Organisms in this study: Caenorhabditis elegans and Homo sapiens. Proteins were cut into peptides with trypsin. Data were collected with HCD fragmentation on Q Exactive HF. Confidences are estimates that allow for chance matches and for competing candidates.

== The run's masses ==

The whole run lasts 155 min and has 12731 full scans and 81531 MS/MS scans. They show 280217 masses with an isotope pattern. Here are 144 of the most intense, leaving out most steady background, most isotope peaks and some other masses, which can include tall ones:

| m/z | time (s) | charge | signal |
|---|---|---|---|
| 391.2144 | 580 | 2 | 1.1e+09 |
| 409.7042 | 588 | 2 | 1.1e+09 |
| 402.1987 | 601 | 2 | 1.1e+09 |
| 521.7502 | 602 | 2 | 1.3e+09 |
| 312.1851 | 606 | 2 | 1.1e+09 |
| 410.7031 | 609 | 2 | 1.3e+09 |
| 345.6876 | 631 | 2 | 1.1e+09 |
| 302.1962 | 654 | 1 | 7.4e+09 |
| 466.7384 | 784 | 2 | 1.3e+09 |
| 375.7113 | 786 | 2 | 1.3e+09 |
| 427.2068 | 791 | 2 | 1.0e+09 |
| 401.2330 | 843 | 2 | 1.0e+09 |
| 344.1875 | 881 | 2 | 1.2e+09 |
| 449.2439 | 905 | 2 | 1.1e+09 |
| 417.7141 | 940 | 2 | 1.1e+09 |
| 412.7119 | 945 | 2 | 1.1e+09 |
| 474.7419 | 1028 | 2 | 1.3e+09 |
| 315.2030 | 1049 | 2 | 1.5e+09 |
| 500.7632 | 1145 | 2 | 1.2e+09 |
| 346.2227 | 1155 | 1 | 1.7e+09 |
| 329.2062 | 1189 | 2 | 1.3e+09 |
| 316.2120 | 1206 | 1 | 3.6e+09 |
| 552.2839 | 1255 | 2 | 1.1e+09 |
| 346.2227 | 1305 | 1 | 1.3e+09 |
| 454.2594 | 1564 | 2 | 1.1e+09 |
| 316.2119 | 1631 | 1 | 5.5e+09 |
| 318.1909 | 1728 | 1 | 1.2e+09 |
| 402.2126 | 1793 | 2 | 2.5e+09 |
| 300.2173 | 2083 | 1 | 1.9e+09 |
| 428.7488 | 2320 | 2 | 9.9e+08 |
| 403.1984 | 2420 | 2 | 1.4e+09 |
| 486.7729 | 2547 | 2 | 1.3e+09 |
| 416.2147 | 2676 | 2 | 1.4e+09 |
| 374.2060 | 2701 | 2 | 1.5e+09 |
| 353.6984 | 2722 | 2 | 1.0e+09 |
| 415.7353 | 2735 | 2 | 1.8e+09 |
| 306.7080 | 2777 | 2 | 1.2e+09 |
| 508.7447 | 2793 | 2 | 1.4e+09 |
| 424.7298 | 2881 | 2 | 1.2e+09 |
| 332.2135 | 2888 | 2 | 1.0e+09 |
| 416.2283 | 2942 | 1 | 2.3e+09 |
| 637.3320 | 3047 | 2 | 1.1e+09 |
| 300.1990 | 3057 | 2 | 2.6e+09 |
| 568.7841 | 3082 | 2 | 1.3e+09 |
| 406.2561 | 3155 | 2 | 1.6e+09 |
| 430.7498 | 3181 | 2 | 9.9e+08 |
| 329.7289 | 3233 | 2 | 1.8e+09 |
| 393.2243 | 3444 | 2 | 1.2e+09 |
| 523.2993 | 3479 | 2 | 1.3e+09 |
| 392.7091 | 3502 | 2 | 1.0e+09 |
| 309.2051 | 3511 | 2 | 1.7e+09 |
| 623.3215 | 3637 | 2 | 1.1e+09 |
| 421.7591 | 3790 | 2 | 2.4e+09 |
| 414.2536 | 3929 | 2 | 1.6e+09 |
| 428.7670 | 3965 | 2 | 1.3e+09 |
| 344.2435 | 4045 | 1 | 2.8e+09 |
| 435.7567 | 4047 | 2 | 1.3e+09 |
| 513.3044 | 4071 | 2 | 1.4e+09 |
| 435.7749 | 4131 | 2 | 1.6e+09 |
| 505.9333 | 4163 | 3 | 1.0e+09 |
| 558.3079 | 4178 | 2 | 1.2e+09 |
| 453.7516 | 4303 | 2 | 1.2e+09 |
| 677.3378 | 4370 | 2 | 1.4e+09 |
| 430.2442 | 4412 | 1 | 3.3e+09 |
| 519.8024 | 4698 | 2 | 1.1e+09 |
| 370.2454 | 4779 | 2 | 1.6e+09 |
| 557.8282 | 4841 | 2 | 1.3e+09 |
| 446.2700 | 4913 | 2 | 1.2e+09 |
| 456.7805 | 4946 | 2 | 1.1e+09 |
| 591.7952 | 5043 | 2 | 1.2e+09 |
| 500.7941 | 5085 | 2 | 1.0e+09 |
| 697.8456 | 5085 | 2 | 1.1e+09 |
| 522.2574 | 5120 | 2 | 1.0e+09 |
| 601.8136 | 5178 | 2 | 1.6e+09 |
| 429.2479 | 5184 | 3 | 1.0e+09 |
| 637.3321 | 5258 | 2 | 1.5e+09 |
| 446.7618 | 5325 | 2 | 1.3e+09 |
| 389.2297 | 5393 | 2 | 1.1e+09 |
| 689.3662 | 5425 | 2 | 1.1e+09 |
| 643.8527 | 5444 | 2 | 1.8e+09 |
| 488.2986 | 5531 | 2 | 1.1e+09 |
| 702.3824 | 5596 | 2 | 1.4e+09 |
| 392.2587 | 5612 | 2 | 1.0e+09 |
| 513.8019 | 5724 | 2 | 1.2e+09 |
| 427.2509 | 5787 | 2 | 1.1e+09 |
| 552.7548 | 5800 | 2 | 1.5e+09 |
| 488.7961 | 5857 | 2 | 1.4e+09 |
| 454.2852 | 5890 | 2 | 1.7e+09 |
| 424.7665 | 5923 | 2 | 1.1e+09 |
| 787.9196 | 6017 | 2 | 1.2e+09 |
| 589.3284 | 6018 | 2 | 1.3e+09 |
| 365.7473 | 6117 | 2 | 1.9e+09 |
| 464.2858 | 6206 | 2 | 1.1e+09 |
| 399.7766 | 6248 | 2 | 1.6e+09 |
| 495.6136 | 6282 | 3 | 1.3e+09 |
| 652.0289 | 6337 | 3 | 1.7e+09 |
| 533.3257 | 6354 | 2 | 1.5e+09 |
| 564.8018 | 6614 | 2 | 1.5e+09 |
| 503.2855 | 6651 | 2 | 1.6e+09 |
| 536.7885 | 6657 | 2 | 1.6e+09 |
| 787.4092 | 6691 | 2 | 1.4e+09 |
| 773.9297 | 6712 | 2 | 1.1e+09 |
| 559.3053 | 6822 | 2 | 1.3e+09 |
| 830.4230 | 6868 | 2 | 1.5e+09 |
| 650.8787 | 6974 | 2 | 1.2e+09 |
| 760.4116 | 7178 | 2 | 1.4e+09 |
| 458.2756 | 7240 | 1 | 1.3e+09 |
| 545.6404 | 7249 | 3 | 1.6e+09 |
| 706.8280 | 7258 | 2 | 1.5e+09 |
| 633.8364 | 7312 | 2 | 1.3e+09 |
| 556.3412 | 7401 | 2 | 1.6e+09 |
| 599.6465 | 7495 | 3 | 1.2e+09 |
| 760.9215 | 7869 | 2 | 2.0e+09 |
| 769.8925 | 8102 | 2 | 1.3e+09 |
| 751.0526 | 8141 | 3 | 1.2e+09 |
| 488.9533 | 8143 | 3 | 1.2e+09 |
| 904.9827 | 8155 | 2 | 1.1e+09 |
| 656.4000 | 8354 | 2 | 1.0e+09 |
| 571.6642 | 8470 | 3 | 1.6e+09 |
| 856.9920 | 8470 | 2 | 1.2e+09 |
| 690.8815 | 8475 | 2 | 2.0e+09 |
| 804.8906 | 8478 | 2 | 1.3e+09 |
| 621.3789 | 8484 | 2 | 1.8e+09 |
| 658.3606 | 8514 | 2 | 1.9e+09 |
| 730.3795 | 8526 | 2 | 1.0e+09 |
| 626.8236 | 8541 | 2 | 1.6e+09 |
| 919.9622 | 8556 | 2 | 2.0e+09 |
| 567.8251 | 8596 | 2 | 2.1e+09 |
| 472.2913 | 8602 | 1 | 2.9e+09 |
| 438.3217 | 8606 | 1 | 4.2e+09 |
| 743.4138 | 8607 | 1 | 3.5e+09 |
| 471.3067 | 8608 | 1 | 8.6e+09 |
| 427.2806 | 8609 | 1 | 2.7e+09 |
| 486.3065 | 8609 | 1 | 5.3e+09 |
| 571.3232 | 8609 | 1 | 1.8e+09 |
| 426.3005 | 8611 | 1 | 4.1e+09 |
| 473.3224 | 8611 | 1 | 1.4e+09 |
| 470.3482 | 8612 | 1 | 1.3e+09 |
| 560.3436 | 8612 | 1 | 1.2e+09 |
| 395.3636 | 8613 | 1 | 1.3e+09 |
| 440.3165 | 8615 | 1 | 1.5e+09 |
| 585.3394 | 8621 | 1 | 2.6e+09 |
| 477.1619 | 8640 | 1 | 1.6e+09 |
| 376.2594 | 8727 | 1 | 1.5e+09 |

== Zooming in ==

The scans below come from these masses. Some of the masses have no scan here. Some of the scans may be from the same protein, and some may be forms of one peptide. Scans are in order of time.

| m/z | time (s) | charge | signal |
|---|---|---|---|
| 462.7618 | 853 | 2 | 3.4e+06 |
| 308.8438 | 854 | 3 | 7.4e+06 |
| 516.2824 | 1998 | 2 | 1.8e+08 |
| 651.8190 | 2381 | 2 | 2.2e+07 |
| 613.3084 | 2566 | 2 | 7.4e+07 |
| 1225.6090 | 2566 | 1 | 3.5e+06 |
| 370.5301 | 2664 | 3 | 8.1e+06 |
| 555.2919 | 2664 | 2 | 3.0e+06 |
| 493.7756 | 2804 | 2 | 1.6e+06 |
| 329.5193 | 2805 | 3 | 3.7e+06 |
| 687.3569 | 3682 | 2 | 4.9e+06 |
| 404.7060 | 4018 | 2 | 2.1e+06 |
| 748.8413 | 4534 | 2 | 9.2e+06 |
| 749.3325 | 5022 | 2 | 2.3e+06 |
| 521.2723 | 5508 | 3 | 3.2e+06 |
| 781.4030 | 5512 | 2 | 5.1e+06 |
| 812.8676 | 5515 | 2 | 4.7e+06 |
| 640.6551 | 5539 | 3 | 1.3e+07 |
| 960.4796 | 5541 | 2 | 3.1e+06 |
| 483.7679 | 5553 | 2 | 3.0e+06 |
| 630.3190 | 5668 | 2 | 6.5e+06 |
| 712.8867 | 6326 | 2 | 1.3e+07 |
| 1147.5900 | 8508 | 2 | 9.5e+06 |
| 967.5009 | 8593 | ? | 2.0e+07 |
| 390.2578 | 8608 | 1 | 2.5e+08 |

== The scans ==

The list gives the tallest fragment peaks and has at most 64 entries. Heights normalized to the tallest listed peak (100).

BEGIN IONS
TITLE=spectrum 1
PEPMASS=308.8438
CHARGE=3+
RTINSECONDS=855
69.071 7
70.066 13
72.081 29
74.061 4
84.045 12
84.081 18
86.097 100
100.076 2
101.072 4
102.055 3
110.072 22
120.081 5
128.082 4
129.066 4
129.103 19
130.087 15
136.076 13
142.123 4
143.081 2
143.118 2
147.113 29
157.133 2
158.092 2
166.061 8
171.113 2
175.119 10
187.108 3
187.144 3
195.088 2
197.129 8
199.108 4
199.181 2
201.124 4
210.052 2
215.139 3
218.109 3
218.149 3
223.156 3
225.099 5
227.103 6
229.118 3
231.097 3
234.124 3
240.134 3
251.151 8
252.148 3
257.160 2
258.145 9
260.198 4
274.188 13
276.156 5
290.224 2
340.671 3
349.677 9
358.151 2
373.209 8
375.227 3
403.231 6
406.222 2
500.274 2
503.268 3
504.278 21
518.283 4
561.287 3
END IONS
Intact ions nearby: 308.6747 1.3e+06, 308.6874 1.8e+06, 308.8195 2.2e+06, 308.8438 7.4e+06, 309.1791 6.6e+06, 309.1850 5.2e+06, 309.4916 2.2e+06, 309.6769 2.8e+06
Matched peaks:
147.11 y1
74.06 y1 2+
276.16 y2
373.21 y3
187.11 y3 2+
561.29 y5
349.68 y6 2+
406.22 y7 2+
129.10 y1-H2O
130.09 y1-NH3
258.15 y2-H2O
229.12 y4-NH3 2+
340.67 y6-H2O 2+
199.18 a2
171.11 internal TP-CO
199.11 internal TP
223.16 internal IH-CO
225.10 internal HS
227.10 internal PE
251.15 internal IH
70.07 immonium P
84.05 immonium E-H2O
84.08 immonium K-NH3
86.10 immonium L/I
102.06 immonium E
110.07 immonium H
Peptide matches:
  IIHSTPEK, 99%
From: Sun domain-containing protein 1 (sun-1, Q20924)

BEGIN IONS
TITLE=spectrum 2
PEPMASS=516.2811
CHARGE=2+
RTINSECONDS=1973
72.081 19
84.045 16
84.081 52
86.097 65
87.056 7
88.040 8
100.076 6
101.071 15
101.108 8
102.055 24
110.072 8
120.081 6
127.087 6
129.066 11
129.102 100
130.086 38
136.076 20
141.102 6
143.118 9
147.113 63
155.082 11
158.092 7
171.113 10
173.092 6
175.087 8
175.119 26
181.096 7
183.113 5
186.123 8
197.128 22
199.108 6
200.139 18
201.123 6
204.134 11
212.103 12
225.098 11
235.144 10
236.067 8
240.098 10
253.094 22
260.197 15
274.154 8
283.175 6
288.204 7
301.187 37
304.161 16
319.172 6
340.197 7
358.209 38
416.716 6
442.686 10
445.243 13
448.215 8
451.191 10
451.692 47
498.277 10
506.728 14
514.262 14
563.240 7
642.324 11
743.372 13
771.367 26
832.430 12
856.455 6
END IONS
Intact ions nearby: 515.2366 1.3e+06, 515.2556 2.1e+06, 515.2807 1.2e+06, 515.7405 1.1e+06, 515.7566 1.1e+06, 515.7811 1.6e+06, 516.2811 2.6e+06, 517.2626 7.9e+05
Matched peaks: -
Peptide matches: no reliable match

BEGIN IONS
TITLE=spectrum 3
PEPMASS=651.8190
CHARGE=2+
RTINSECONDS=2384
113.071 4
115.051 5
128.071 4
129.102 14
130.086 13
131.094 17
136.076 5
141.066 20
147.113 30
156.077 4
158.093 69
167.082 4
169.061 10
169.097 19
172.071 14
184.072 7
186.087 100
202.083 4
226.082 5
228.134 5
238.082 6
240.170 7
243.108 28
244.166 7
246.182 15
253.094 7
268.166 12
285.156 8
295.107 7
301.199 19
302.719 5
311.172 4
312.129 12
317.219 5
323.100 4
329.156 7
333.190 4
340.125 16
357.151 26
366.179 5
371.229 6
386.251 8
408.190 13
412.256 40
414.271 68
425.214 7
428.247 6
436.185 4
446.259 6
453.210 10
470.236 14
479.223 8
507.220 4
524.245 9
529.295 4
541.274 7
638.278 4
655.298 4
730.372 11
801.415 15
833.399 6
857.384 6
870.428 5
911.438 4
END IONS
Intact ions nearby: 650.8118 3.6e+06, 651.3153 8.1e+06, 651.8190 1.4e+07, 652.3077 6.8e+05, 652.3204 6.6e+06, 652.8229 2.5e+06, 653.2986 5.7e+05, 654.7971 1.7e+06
Matched peaks: -
Peptide matches: unassigned

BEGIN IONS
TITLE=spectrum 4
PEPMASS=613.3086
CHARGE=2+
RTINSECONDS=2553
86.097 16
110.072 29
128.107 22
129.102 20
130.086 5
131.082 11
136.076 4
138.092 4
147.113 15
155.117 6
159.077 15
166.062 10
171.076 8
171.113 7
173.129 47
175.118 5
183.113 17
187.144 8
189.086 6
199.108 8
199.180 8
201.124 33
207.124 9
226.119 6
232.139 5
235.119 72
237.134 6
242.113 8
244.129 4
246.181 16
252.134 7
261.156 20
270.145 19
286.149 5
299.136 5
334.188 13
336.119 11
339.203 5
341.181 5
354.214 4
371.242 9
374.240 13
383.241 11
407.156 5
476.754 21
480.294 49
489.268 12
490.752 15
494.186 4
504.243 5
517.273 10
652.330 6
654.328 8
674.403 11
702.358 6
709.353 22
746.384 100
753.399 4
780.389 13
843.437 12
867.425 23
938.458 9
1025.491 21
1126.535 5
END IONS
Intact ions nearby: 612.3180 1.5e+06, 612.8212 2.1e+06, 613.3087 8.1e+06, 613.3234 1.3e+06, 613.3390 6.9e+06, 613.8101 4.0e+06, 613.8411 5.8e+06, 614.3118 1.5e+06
Matched peaks:
147.11 y1
261.16 y2
374.24 y3
489.27 y4
652.33 y5
709.35 y6
780.39 y7
867.43 y8
938.46 y9
1025.49 y10
1126.54 y11
201.12 b2
129.10 y1-H2O
130.09 y1-NH3
244.13 y2-NH3
504.24 y10-H2O 2+
183.11 b2-H2O
270.15 b3-H2O
341.18 b4-H2O
173.13 a2
336.12 internal GYD
407.16 internal AGYD
86.10 immonium L/I
136.08 immonium Y
Peptide matches:
  VTSASAGYDLNK, 99%
From: V-type proton ATPase 16 kDa proteolipid subunit c 2 (vha-2, C0HLB3)
Likely also present: TIRYPDPHVK, charge 2, m/z 613.34; its peaks: y2 246.18, b3 371.24, y3 383.24, y4 480.29, b6 746.38, b7 843.44

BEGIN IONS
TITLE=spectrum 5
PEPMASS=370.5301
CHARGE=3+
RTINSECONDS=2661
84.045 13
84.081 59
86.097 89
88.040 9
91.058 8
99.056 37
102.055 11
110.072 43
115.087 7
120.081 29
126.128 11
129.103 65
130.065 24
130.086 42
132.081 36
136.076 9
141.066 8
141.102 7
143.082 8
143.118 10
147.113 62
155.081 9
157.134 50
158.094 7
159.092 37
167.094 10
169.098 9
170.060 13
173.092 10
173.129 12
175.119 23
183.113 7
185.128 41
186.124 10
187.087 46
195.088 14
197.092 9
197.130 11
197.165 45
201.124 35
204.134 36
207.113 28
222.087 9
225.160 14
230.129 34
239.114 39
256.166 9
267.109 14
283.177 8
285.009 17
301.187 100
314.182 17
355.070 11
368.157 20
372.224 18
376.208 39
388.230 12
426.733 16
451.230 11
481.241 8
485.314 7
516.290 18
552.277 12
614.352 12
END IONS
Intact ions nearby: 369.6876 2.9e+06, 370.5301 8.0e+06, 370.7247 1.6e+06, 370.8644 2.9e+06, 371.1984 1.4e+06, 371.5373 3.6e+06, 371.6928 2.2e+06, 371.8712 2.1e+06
Matched peaks:
147.11 y1
204.13 y2
301.19 y3
372.22 y4
485.31 y5
614.35 y6
376.21 y7 2+
426.73 y8 2+
129.10 y1-H2O
130.09 y1-NH3
186.12 y2-H2O
283.18 y3-H2O
230.13 a2
368.16 internal THE
451.23 internal HELA
481.24 internal THEL
84.05 immonium E-H2O
84.08 immonium K-NH3
86.10 immonium L/I
102.06 immonium E
110.07 immonium H
159.09 immonium W
Peptide matches:
  AWTHELAPGK, 99%
From: NADP-dependent oxidoreductase domain-containing protein (C07D8.6, P91020)

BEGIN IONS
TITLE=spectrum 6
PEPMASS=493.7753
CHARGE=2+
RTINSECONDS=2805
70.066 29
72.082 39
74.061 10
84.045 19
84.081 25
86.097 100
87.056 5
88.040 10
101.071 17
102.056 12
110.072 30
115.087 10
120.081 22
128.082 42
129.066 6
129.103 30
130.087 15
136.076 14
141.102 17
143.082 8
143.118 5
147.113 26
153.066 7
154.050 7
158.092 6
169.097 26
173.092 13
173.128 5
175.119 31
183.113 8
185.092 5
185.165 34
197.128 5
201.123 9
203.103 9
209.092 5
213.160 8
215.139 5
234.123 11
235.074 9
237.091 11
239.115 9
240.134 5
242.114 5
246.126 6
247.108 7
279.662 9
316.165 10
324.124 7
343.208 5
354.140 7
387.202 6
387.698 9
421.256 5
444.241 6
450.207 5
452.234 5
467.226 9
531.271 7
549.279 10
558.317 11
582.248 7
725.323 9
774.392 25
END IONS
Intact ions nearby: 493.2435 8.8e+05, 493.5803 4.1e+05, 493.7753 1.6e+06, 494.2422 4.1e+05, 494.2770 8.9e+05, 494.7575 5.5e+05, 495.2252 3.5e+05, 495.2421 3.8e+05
Matched peaks:
175.12 y1
421.26 y3
558.32 y4
279.66 y4 2+
774.39 y6
387.70 y6 2+
444.24 y7 2+
213.16 b2
158.09 y1-NH3
185.17 a2
354.14 internal SEH
467.23 internal ISEH
72.08 immonium V
84.05 immonium E-H2O
86.10 immonium L/I
102.06 immonium E
110.07 immonium H
120.08 immonium F
Peptide matches:
  VISEHVFR, 98%
From: Nucleolar complex protein 2 homolog (pro-2, O17580)

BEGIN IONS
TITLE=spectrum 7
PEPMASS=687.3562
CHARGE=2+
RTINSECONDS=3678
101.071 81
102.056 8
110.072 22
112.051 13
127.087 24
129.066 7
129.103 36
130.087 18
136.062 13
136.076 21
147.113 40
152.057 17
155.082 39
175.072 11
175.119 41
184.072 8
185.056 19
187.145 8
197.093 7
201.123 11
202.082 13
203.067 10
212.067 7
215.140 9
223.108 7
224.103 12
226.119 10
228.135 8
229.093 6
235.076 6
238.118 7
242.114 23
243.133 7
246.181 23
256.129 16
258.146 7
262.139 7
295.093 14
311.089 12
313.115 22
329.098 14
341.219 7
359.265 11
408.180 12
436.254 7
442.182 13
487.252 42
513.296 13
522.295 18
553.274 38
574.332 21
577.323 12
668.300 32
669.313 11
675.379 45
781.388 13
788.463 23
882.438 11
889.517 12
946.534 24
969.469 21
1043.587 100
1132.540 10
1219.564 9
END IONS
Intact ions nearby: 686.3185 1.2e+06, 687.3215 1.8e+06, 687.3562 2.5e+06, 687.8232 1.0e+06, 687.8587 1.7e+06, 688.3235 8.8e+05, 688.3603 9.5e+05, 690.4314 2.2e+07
Matched peaks:
175.12 y1
574.33 y5
675.38 y6
788.46 y7
889.52 y8
946.53 y9
1043.59 y10
522.30 y10 2+
203.07 b2
436.25 y8-H2O 2+
513.30 y10-H2O 2+
577.32 y11-H2O 2+
185.06 b2-H2O
313.12 b3-H2O
175.07 a2
238.12 internal PGT-H2O
256.13 internal PGT
101.07 immonium Q
Peptide matches:
  DSQPGTITGTIQR, 99%
From: Sun domain-containing protein 1 (sun-1, Q20924)

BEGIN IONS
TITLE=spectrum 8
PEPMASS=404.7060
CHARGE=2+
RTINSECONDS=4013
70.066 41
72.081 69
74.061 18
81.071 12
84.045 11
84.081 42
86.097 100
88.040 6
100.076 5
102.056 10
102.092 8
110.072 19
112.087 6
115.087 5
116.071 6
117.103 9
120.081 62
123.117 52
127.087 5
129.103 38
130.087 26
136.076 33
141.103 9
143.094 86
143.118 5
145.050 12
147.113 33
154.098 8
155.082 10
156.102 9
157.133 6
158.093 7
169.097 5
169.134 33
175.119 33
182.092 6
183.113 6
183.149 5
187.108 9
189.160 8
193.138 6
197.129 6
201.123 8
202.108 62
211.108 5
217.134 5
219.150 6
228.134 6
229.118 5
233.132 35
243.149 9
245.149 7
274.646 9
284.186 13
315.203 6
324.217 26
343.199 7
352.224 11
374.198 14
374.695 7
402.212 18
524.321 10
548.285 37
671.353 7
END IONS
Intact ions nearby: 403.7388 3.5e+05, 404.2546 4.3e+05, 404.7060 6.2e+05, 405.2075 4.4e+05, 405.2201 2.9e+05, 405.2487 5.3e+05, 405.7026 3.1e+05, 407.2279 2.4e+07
Matched peaks: -
Peptide matches: none found

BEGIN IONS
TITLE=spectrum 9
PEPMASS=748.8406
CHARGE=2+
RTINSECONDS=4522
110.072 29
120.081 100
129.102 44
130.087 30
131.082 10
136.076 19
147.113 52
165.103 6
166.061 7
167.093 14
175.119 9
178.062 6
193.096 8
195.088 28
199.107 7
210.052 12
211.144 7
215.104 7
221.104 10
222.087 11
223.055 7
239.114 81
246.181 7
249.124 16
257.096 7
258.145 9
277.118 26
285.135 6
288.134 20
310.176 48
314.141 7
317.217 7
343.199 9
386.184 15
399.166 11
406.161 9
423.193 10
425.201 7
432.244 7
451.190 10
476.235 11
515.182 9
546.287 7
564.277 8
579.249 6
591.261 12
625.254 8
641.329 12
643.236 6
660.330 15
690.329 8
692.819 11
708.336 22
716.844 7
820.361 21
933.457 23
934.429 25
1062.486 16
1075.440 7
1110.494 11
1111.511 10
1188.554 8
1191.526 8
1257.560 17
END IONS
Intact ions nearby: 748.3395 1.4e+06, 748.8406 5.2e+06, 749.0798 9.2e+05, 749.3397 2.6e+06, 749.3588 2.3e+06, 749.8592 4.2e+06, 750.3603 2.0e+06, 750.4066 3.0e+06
Matched peaks:
147.11 y1
246.18 y2
317.22 y3
432.24 y4
546.29 y5
660.33 y6
820.36 y7
1062.49 y9
1191.53 y10
129.10 y1-H2O
130.09 y1-NH3
288.13 b3-H2O
131.08 a2
406.16 internal FEE
120.08 immonium F
Peptide matches:
  GTFEELC[+57.0215]NNDAVK, 99%
From: Long-chain-fatty-acid--CoA ligase (acs-13, Q9N302)
Likely also present: LPSEHPEPWDYK, charge 2, m/z 749.36; its peaks: b2 211.14, y2 310.18, y3 425.20, b5 564.28, y5 708.34, y7 934.43

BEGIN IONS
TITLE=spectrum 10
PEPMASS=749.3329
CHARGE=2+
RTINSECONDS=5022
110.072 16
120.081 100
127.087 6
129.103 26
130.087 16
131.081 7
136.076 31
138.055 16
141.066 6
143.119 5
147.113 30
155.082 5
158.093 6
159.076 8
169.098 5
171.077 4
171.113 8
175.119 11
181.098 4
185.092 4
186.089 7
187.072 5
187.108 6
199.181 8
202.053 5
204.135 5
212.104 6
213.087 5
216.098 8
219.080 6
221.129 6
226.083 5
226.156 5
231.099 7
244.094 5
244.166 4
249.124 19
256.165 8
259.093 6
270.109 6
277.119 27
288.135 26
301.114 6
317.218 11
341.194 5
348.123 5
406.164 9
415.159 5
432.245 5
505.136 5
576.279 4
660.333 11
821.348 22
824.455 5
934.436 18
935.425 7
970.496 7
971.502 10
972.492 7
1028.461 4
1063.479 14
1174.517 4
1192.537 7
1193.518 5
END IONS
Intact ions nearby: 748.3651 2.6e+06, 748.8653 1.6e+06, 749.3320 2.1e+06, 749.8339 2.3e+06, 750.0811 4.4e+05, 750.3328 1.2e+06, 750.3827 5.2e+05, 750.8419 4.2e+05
Compared with scan 9, this peptide measures about 0.98 Da heavier. The peaks in common include scan 9's y1, y3 and y4. Moved by the same mass: scan 9's y7 to 821.35, y9 to 1063.48, y10 to 1192.54.
Matched peaks:
147.11 y1
317.22 y3
432.25 y4
821.35 y7
934.44 y8
1063.48 y9
1192.54 y10
159.08 b2
129.10 y1-H2O
130.09 y1-NH3
1174.52 y10-H2O
141.07 b2-H2O
288.14 b3-H2O
131.08 a2
143.12 internal AV-CO
171.11 internal AV
187.07 internal DA
221.13 internal TF-CO
231.10 internal EE-CO
249.12 internal TF
259.09 internal EE
277.12 internal FE
406.16 internal FEE
505.14 internal C[+57.0215]NN[+0.9840]D
120.08 immonium F
Peptide matches:
  GTFEELC[+57.0215]NN[+0.9840]DAVK, 60%
  GTFEELC[+57.0215]N[+0.9840]NDAVK, 35%
Same sequence; the site is what is uncertain.
From: Long-chain-fatty-acid--CoA ligase (acs-13, Q9N302)

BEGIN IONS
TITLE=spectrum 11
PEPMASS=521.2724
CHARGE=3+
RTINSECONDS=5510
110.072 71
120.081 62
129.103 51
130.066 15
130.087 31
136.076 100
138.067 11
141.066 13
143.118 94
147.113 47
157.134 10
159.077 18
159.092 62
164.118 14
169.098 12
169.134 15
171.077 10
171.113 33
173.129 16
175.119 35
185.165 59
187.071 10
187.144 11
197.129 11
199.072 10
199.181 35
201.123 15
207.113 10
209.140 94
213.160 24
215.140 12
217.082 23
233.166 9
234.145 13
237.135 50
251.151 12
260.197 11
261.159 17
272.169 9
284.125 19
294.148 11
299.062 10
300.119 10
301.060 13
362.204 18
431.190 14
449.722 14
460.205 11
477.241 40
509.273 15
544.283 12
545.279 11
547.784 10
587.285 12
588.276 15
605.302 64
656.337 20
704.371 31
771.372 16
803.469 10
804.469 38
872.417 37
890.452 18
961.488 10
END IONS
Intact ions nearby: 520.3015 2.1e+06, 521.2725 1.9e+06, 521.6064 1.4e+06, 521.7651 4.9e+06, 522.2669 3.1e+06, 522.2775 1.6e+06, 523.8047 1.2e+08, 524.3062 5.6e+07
Matched peaks:
175.12 y1
477.24 y4
605.30 y5
704.37 y6
890.45 y7
961.49 y8
213.16 b2
587.29 y5-H2O
588.28 y5-NH3
294.15 y5-H2O 2+
185.17 a2
431.19 internal QSQS
159.09 immonium W
Peptide matches:
  VITDTAAWVQSQSR, 99%
From: Long-chain-fatty-acid--CoA ligase (acs-13, Q9N302)
Likely also present: AVTDFFGASK, charge 2, m/z 521.76; its peaks: y1 147.11, b2 171.11, y2 234.15, y4 362.20, y5 509.27, y6 656.34, y7 771.37, y8 872.42

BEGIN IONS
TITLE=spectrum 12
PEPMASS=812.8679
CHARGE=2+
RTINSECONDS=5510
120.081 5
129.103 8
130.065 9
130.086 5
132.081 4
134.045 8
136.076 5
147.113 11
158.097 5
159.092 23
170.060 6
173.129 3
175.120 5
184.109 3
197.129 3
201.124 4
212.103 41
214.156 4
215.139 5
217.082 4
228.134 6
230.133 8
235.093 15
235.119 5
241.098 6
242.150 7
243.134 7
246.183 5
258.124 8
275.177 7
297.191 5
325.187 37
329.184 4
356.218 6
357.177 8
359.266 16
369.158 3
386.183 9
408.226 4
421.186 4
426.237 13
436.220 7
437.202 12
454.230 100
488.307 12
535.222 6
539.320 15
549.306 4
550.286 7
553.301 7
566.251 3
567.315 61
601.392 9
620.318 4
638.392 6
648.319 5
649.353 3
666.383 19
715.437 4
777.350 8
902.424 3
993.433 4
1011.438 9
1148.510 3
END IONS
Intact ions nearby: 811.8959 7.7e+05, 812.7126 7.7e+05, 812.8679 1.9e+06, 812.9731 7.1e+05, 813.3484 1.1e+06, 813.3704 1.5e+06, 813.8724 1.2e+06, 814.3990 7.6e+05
Matched peaks:
134.05 y1
235.09 y2
1011.44 y9
258.12 b2
386.18 b3
1148.51 b10
217.08 y2-H2O
993.43 y9-H2O
369.16 b3-NH3
902.42 b8-NH3
566.25 b10-NH3 2+
159.09 immonium W
Peptide matches:
  WAQIDPHADNIETD, 90%
From: Bgt (CELE_F45H11.8, A0A2K5ATN1)

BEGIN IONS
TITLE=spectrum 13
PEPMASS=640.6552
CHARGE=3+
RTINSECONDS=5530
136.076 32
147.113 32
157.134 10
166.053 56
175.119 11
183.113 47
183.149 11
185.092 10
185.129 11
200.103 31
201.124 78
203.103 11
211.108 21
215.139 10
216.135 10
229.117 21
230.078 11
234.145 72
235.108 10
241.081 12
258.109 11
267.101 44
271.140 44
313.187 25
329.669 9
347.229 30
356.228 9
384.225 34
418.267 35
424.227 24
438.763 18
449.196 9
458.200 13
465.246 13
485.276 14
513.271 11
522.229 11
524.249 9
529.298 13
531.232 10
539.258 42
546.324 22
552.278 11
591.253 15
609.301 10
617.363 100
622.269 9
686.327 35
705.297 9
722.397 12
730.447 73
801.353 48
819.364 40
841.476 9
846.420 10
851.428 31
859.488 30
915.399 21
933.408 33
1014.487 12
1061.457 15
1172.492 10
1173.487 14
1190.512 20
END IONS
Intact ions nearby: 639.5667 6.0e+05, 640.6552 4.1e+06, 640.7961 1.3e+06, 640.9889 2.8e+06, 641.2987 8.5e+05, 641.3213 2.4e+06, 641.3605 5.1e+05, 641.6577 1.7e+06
Matched peaks:
147.11 y1
234.15 y2
347.23 y3
418.27 y4
546.32 y5
617.36 y6
730.45 y7
859.49 y8
846.42 y15 2+
229.12 b2
819.36 b7
933.41 b8
1061.46 b9
531.23 b9 2+
1190.51 b10
216.14 y2-H2O
529.30 y5-NH3
841.48 y8-H2O
485.28 y9-H2O 2+
211.11 b2-H2O
424.23 b4-H2O
539.26 b5-H2O
686.33 b6-H2O
801.35 b7-H2O
915.40 b8-H2O
458.20 b8-H2O 2+
522.23 b9-H2O 2+
1172.49 b10-H2O
1173.49 b10-NH3
201.12 a2
157.13 internal IA-CO
185.13 internal IA
200.10 internal AQ
230.08 internal DN
258.11 internal QE
271.14 internal AQA
313.19 internal IAQ
384.23 internal IAQA
Peptide matches:
  EVGRDFDNQEIAQAISK, 99%
From: Putative deoxyribose-phosphate aldolase (F09E5.3, Q19264)

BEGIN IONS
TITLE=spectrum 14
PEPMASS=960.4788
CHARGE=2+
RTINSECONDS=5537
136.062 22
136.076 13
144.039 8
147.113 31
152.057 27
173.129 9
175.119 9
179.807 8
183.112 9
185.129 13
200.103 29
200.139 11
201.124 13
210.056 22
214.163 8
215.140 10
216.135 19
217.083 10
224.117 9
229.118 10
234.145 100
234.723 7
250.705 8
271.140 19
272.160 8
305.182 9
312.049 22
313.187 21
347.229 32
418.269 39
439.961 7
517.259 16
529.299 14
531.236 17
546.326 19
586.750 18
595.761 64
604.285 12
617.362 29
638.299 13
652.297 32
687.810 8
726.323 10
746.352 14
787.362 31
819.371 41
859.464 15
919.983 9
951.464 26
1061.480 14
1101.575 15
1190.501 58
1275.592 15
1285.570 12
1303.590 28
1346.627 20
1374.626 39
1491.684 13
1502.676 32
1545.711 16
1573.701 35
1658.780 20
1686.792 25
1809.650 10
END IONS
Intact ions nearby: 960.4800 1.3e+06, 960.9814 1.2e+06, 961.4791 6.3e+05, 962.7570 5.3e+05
Same neutral mass as scan 13, in a different charge state and at about the same time. Shared peaks include scan 13's b9 2+, b10, y1, y2, y3, y4, y5 and y6.
Matched peaks:
147.11 y1
234.15 y2
347.23 y3
418.27 y4
546.33 y5
617.36 y6
1101.58 y10
229.12 b2
819.37 b7
1061.48 b9
531.24 b9 2+
1190.50 b10
595.76 b10 2+
1303.59 b11
652.30 b11 2+
1374.63 b12
687.81 b12 2+
1502.68 b13
1573.70 b14
787.36 b14 2+
1686.79 b15
216.14 y2-H2O
529.30 y5-NH3
586.75 b10-H2O 2+
1285.57 b11-H2O
201.12 a2
1275.59 a11
1346.63 a12
951.46 parent-H2O 2+
185.13 internal IA
200.10 internal AQ
271.14 internal AQA
272.16 internal AIS
313.19 internal IAQ
Peptide matches:
  EVGRDFDNQEIAQAISK, 99%
From: Putative deoxyribose-phosphate aldolase (F09E5.3, Q19264)

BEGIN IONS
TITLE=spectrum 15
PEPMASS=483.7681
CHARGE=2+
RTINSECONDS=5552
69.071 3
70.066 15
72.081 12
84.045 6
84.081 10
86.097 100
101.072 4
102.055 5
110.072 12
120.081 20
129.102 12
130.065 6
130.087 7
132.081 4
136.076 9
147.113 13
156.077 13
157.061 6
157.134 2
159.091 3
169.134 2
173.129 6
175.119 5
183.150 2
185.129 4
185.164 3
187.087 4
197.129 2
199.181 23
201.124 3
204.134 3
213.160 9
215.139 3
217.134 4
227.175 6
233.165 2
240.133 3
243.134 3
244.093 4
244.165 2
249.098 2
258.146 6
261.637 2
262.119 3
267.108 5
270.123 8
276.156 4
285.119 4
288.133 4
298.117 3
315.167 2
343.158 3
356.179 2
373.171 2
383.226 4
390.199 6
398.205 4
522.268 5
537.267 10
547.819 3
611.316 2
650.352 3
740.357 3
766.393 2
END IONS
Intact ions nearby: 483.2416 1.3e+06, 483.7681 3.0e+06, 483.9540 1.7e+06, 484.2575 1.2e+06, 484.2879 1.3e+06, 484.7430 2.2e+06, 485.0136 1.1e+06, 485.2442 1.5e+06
Matched peaks:
156.08 y1
285.12 y2
398.21 y3
611.32 y5
740.36 y6
227.18 b2
267.11 y2-H2O
240.13 y4-H2O 2+
199.18 a2
185.16 internal VL-CO
213.16 internal VL
215.14 internal LE-CO
243.13 internal LE
244.09 internal EN
72.08 immonium V
84.05 immonium E-H2O
86.10 immonium L/I
102.06 immonium E
110.07 immonium H
Peptide matches:
  LLENVLEH, 65%
From: Sun domain-containing protein 1 (sun-1, Q20924), if the peptide is right

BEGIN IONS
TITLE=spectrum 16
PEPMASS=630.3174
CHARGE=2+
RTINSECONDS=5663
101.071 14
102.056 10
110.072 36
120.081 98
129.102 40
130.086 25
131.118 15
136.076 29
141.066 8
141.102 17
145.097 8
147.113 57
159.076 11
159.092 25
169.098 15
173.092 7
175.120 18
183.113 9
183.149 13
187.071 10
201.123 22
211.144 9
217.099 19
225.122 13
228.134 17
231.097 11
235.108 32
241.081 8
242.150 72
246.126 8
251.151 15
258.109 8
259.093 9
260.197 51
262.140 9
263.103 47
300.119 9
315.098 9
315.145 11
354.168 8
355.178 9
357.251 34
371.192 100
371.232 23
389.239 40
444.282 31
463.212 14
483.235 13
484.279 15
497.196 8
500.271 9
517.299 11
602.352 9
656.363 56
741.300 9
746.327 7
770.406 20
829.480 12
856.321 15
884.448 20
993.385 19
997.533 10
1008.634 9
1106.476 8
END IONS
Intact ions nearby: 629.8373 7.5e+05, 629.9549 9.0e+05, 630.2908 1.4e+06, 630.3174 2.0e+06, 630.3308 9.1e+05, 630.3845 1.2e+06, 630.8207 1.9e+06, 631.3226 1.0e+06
Matched peaks:
147.11 y1
260.20 y2
357.25 y3
444.28 y4
656.36 y6
770.41 y7
884.45 y8
997.53 y9
263.10 b2
129.10 y1-H2O
130.09 y1-NH3
235.11 a2
300.12 internal PDS
120.08 immonium F
Peptide matches:
  FDLNNPDSPIK, 99%
From: Nucleolar complex protein 2 homolog (pro-2, O17580)
Likely also present: ADIPAWQIHDYDQC[+57.0215]R, charge 3, m/z 629.95; its peaks: y1 175.12, b2 187.07, y3 463.21, y5 741.30, y6 856.32, y7 993.39, y8 1106.48

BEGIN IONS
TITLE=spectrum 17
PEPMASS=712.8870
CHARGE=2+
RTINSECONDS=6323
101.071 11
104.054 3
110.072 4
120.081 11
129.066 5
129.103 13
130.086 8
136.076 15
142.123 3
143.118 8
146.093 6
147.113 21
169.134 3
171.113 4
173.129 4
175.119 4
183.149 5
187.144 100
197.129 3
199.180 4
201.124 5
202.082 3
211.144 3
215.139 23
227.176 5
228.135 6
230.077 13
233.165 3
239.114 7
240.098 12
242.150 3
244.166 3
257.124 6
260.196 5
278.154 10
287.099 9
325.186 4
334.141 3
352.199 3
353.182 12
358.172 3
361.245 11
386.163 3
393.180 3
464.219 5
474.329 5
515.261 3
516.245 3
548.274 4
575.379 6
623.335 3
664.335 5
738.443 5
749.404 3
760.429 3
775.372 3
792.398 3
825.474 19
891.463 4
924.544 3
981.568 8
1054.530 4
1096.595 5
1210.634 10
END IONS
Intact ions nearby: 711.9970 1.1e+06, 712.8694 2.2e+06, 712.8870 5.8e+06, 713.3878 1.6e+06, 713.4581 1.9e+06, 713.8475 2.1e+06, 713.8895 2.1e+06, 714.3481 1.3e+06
Matched peaks:
147.11 y1
260.20 y2
361.25 y3
474.33 y4
575.38 y5
738.44 y6
825.47 y7
924.54 y8
981.57 y9
1096.60 y10
1210.63 y11
215.14 b2
129.10 y1-H2O
130.09 y1-NH3
197.13 b2-H2O
187.14 a2
202.08 internal ND-CO
228.14 internal LN
230.08 internal ND
287.10 internal NDG
136.08 immonium Y
Peptide matches:
  TLNDGVSYTITIK, 99%
From: IgGFc_binding domain-containing protein (C12D12.1, H2KYQ3)

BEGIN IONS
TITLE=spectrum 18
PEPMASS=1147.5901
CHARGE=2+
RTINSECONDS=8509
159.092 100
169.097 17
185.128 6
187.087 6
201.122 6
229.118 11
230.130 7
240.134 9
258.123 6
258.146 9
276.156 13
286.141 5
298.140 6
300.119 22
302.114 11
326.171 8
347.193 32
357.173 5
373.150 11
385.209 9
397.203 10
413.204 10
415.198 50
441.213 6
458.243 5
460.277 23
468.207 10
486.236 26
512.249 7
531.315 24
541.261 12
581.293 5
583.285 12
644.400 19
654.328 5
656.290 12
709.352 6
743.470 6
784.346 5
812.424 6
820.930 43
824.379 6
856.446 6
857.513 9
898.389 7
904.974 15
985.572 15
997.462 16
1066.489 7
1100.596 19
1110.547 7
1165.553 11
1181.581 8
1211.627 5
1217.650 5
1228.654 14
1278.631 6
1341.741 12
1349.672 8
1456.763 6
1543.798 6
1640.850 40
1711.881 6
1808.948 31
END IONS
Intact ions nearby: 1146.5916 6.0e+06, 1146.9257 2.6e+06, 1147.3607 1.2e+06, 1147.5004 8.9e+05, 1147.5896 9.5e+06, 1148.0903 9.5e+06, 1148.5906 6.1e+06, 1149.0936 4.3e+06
Matched peaks:
276.16 y2
347.19 y3
460.28 y4
531.32 y5
644.40 y6
743.47 y7
857.51 y8
985.57 y9
1100.60 y10
1228.65 y11
1341.74 y12
1456.76 y13
1543.80 y14
1640.85 y15
820.93 y15 2+
1711.88 y16
856.45 y16 2+
1808.95 y17
904.97 y17 2+
229.12 b2
415.20 b3
486.24 b4
583.29 b5
654.33 b6
258.15 y2-H2O
1211.63 y11-NH3
812.42 y15-NH3 2+
201.12 a2
458.24 a4
169.10 internal AP
185.13 internal LA
230.13 internal WA-CO
240.13 internal APA
258.12 internal WA
300.12 internal PSD
302.11 internal DW
373.15 internal DWA
385.21 internal ALAE
413.20 internal PSDL
468.21 internal PAPSD
541.26 internal PSDLQ
581.29 internal PAPSDL
656.29 internal PSDLQD
159.09 immonium W
Peptide matches:
  LDWAPAPSDLQDQNVLALAEK, 99%
From: NADP-dependent oxidoreductase domain-containing protein (C07D8.6, P91020)

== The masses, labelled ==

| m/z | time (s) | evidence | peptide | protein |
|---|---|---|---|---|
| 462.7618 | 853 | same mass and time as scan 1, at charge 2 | IIHSTPEK | sun-1 |
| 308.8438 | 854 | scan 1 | IIHSTPEK | sun-1 |
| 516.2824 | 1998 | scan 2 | unlabelled | - |
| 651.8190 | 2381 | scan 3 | unlabelled | - |
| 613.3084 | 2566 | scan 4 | VTSASAGYDLNK | vha-2 |
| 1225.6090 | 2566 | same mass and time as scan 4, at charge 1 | VTSASAGYDLNK | vha-2 |
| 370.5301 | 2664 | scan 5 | AWTHELAPGK | C07D8.6 |
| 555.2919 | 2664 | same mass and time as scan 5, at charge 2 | AWTHELAPGK | C07D8.6 |
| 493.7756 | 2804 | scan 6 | VISEHVFR | pro-2 |
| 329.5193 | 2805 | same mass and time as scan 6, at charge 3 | VISEHVFR | pro-2 |
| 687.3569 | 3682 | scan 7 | DSQPGTITGTIQR | sun-1 |
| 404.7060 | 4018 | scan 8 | unlabelled | - |
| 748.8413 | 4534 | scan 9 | GTFEELC[+57.0215]NNDAVK | acs-13 |
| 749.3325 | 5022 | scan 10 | GTFEELC[+57.0215]NN[+0.9840]DAVK (site uncertain) | acs-13 |
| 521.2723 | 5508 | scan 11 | VITDTAAWVQSQSR | acs-13 |
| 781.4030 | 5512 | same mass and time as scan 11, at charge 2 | VITDTAAWVQSQSR | acs-13 |
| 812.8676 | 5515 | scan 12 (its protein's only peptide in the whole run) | WAQIDPHADNIETD | Bgt (A0A2K5ATN1) (rests on one peptide) |
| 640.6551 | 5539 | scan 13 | EVGRDFDNQEIAQAISK | F09E5.3 |
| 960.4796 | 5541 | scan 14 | EVGRDFDNQEIAQAISK | F09E5.3 |
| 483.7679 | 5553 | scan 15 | LLENVLEH (uncertain) | sun-1, if the peptide is right |
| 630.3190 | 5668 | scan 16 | FDLNNPDSPIK | pro-2 |
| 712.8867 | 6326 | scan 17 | TLNDGVSYTITIK | C12D12.1 |
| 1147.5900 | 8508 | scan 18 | LDWAPAPSDLQDQNVLALAEK | C07D8.6 |
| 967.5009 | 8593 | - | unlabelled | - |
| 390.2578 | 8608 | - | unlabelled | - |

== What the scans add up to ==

- Scans 1 and 7: 2 peptides of Sun domain-containing protein 1 (sun-1, Q20924). These scans cover residues 42-54 and 235-242 of its 473 residues. Scan 15 may belong here too.
- Scans 5 and 18: 2 peptides of NADP-dependent oxidoreductase domain-containing protein (C07D8.6, P91020). These scans cover residues 82-91 and 220-240 of its 317 residues.
- Scans 6 and 16: 2 peptides of Nucleolar complex protein 2 homolog (pro-2, O17580). These scans cover residues 529-536 and 614-624 of its 715 residues.
- Scans 9, 10 and 11: 2 peptides of Long-chain-fatty-acid--CoA ligase (acs-13, Q9N302). These scans cover residues 2-15 and 641-653 of its 719 residues.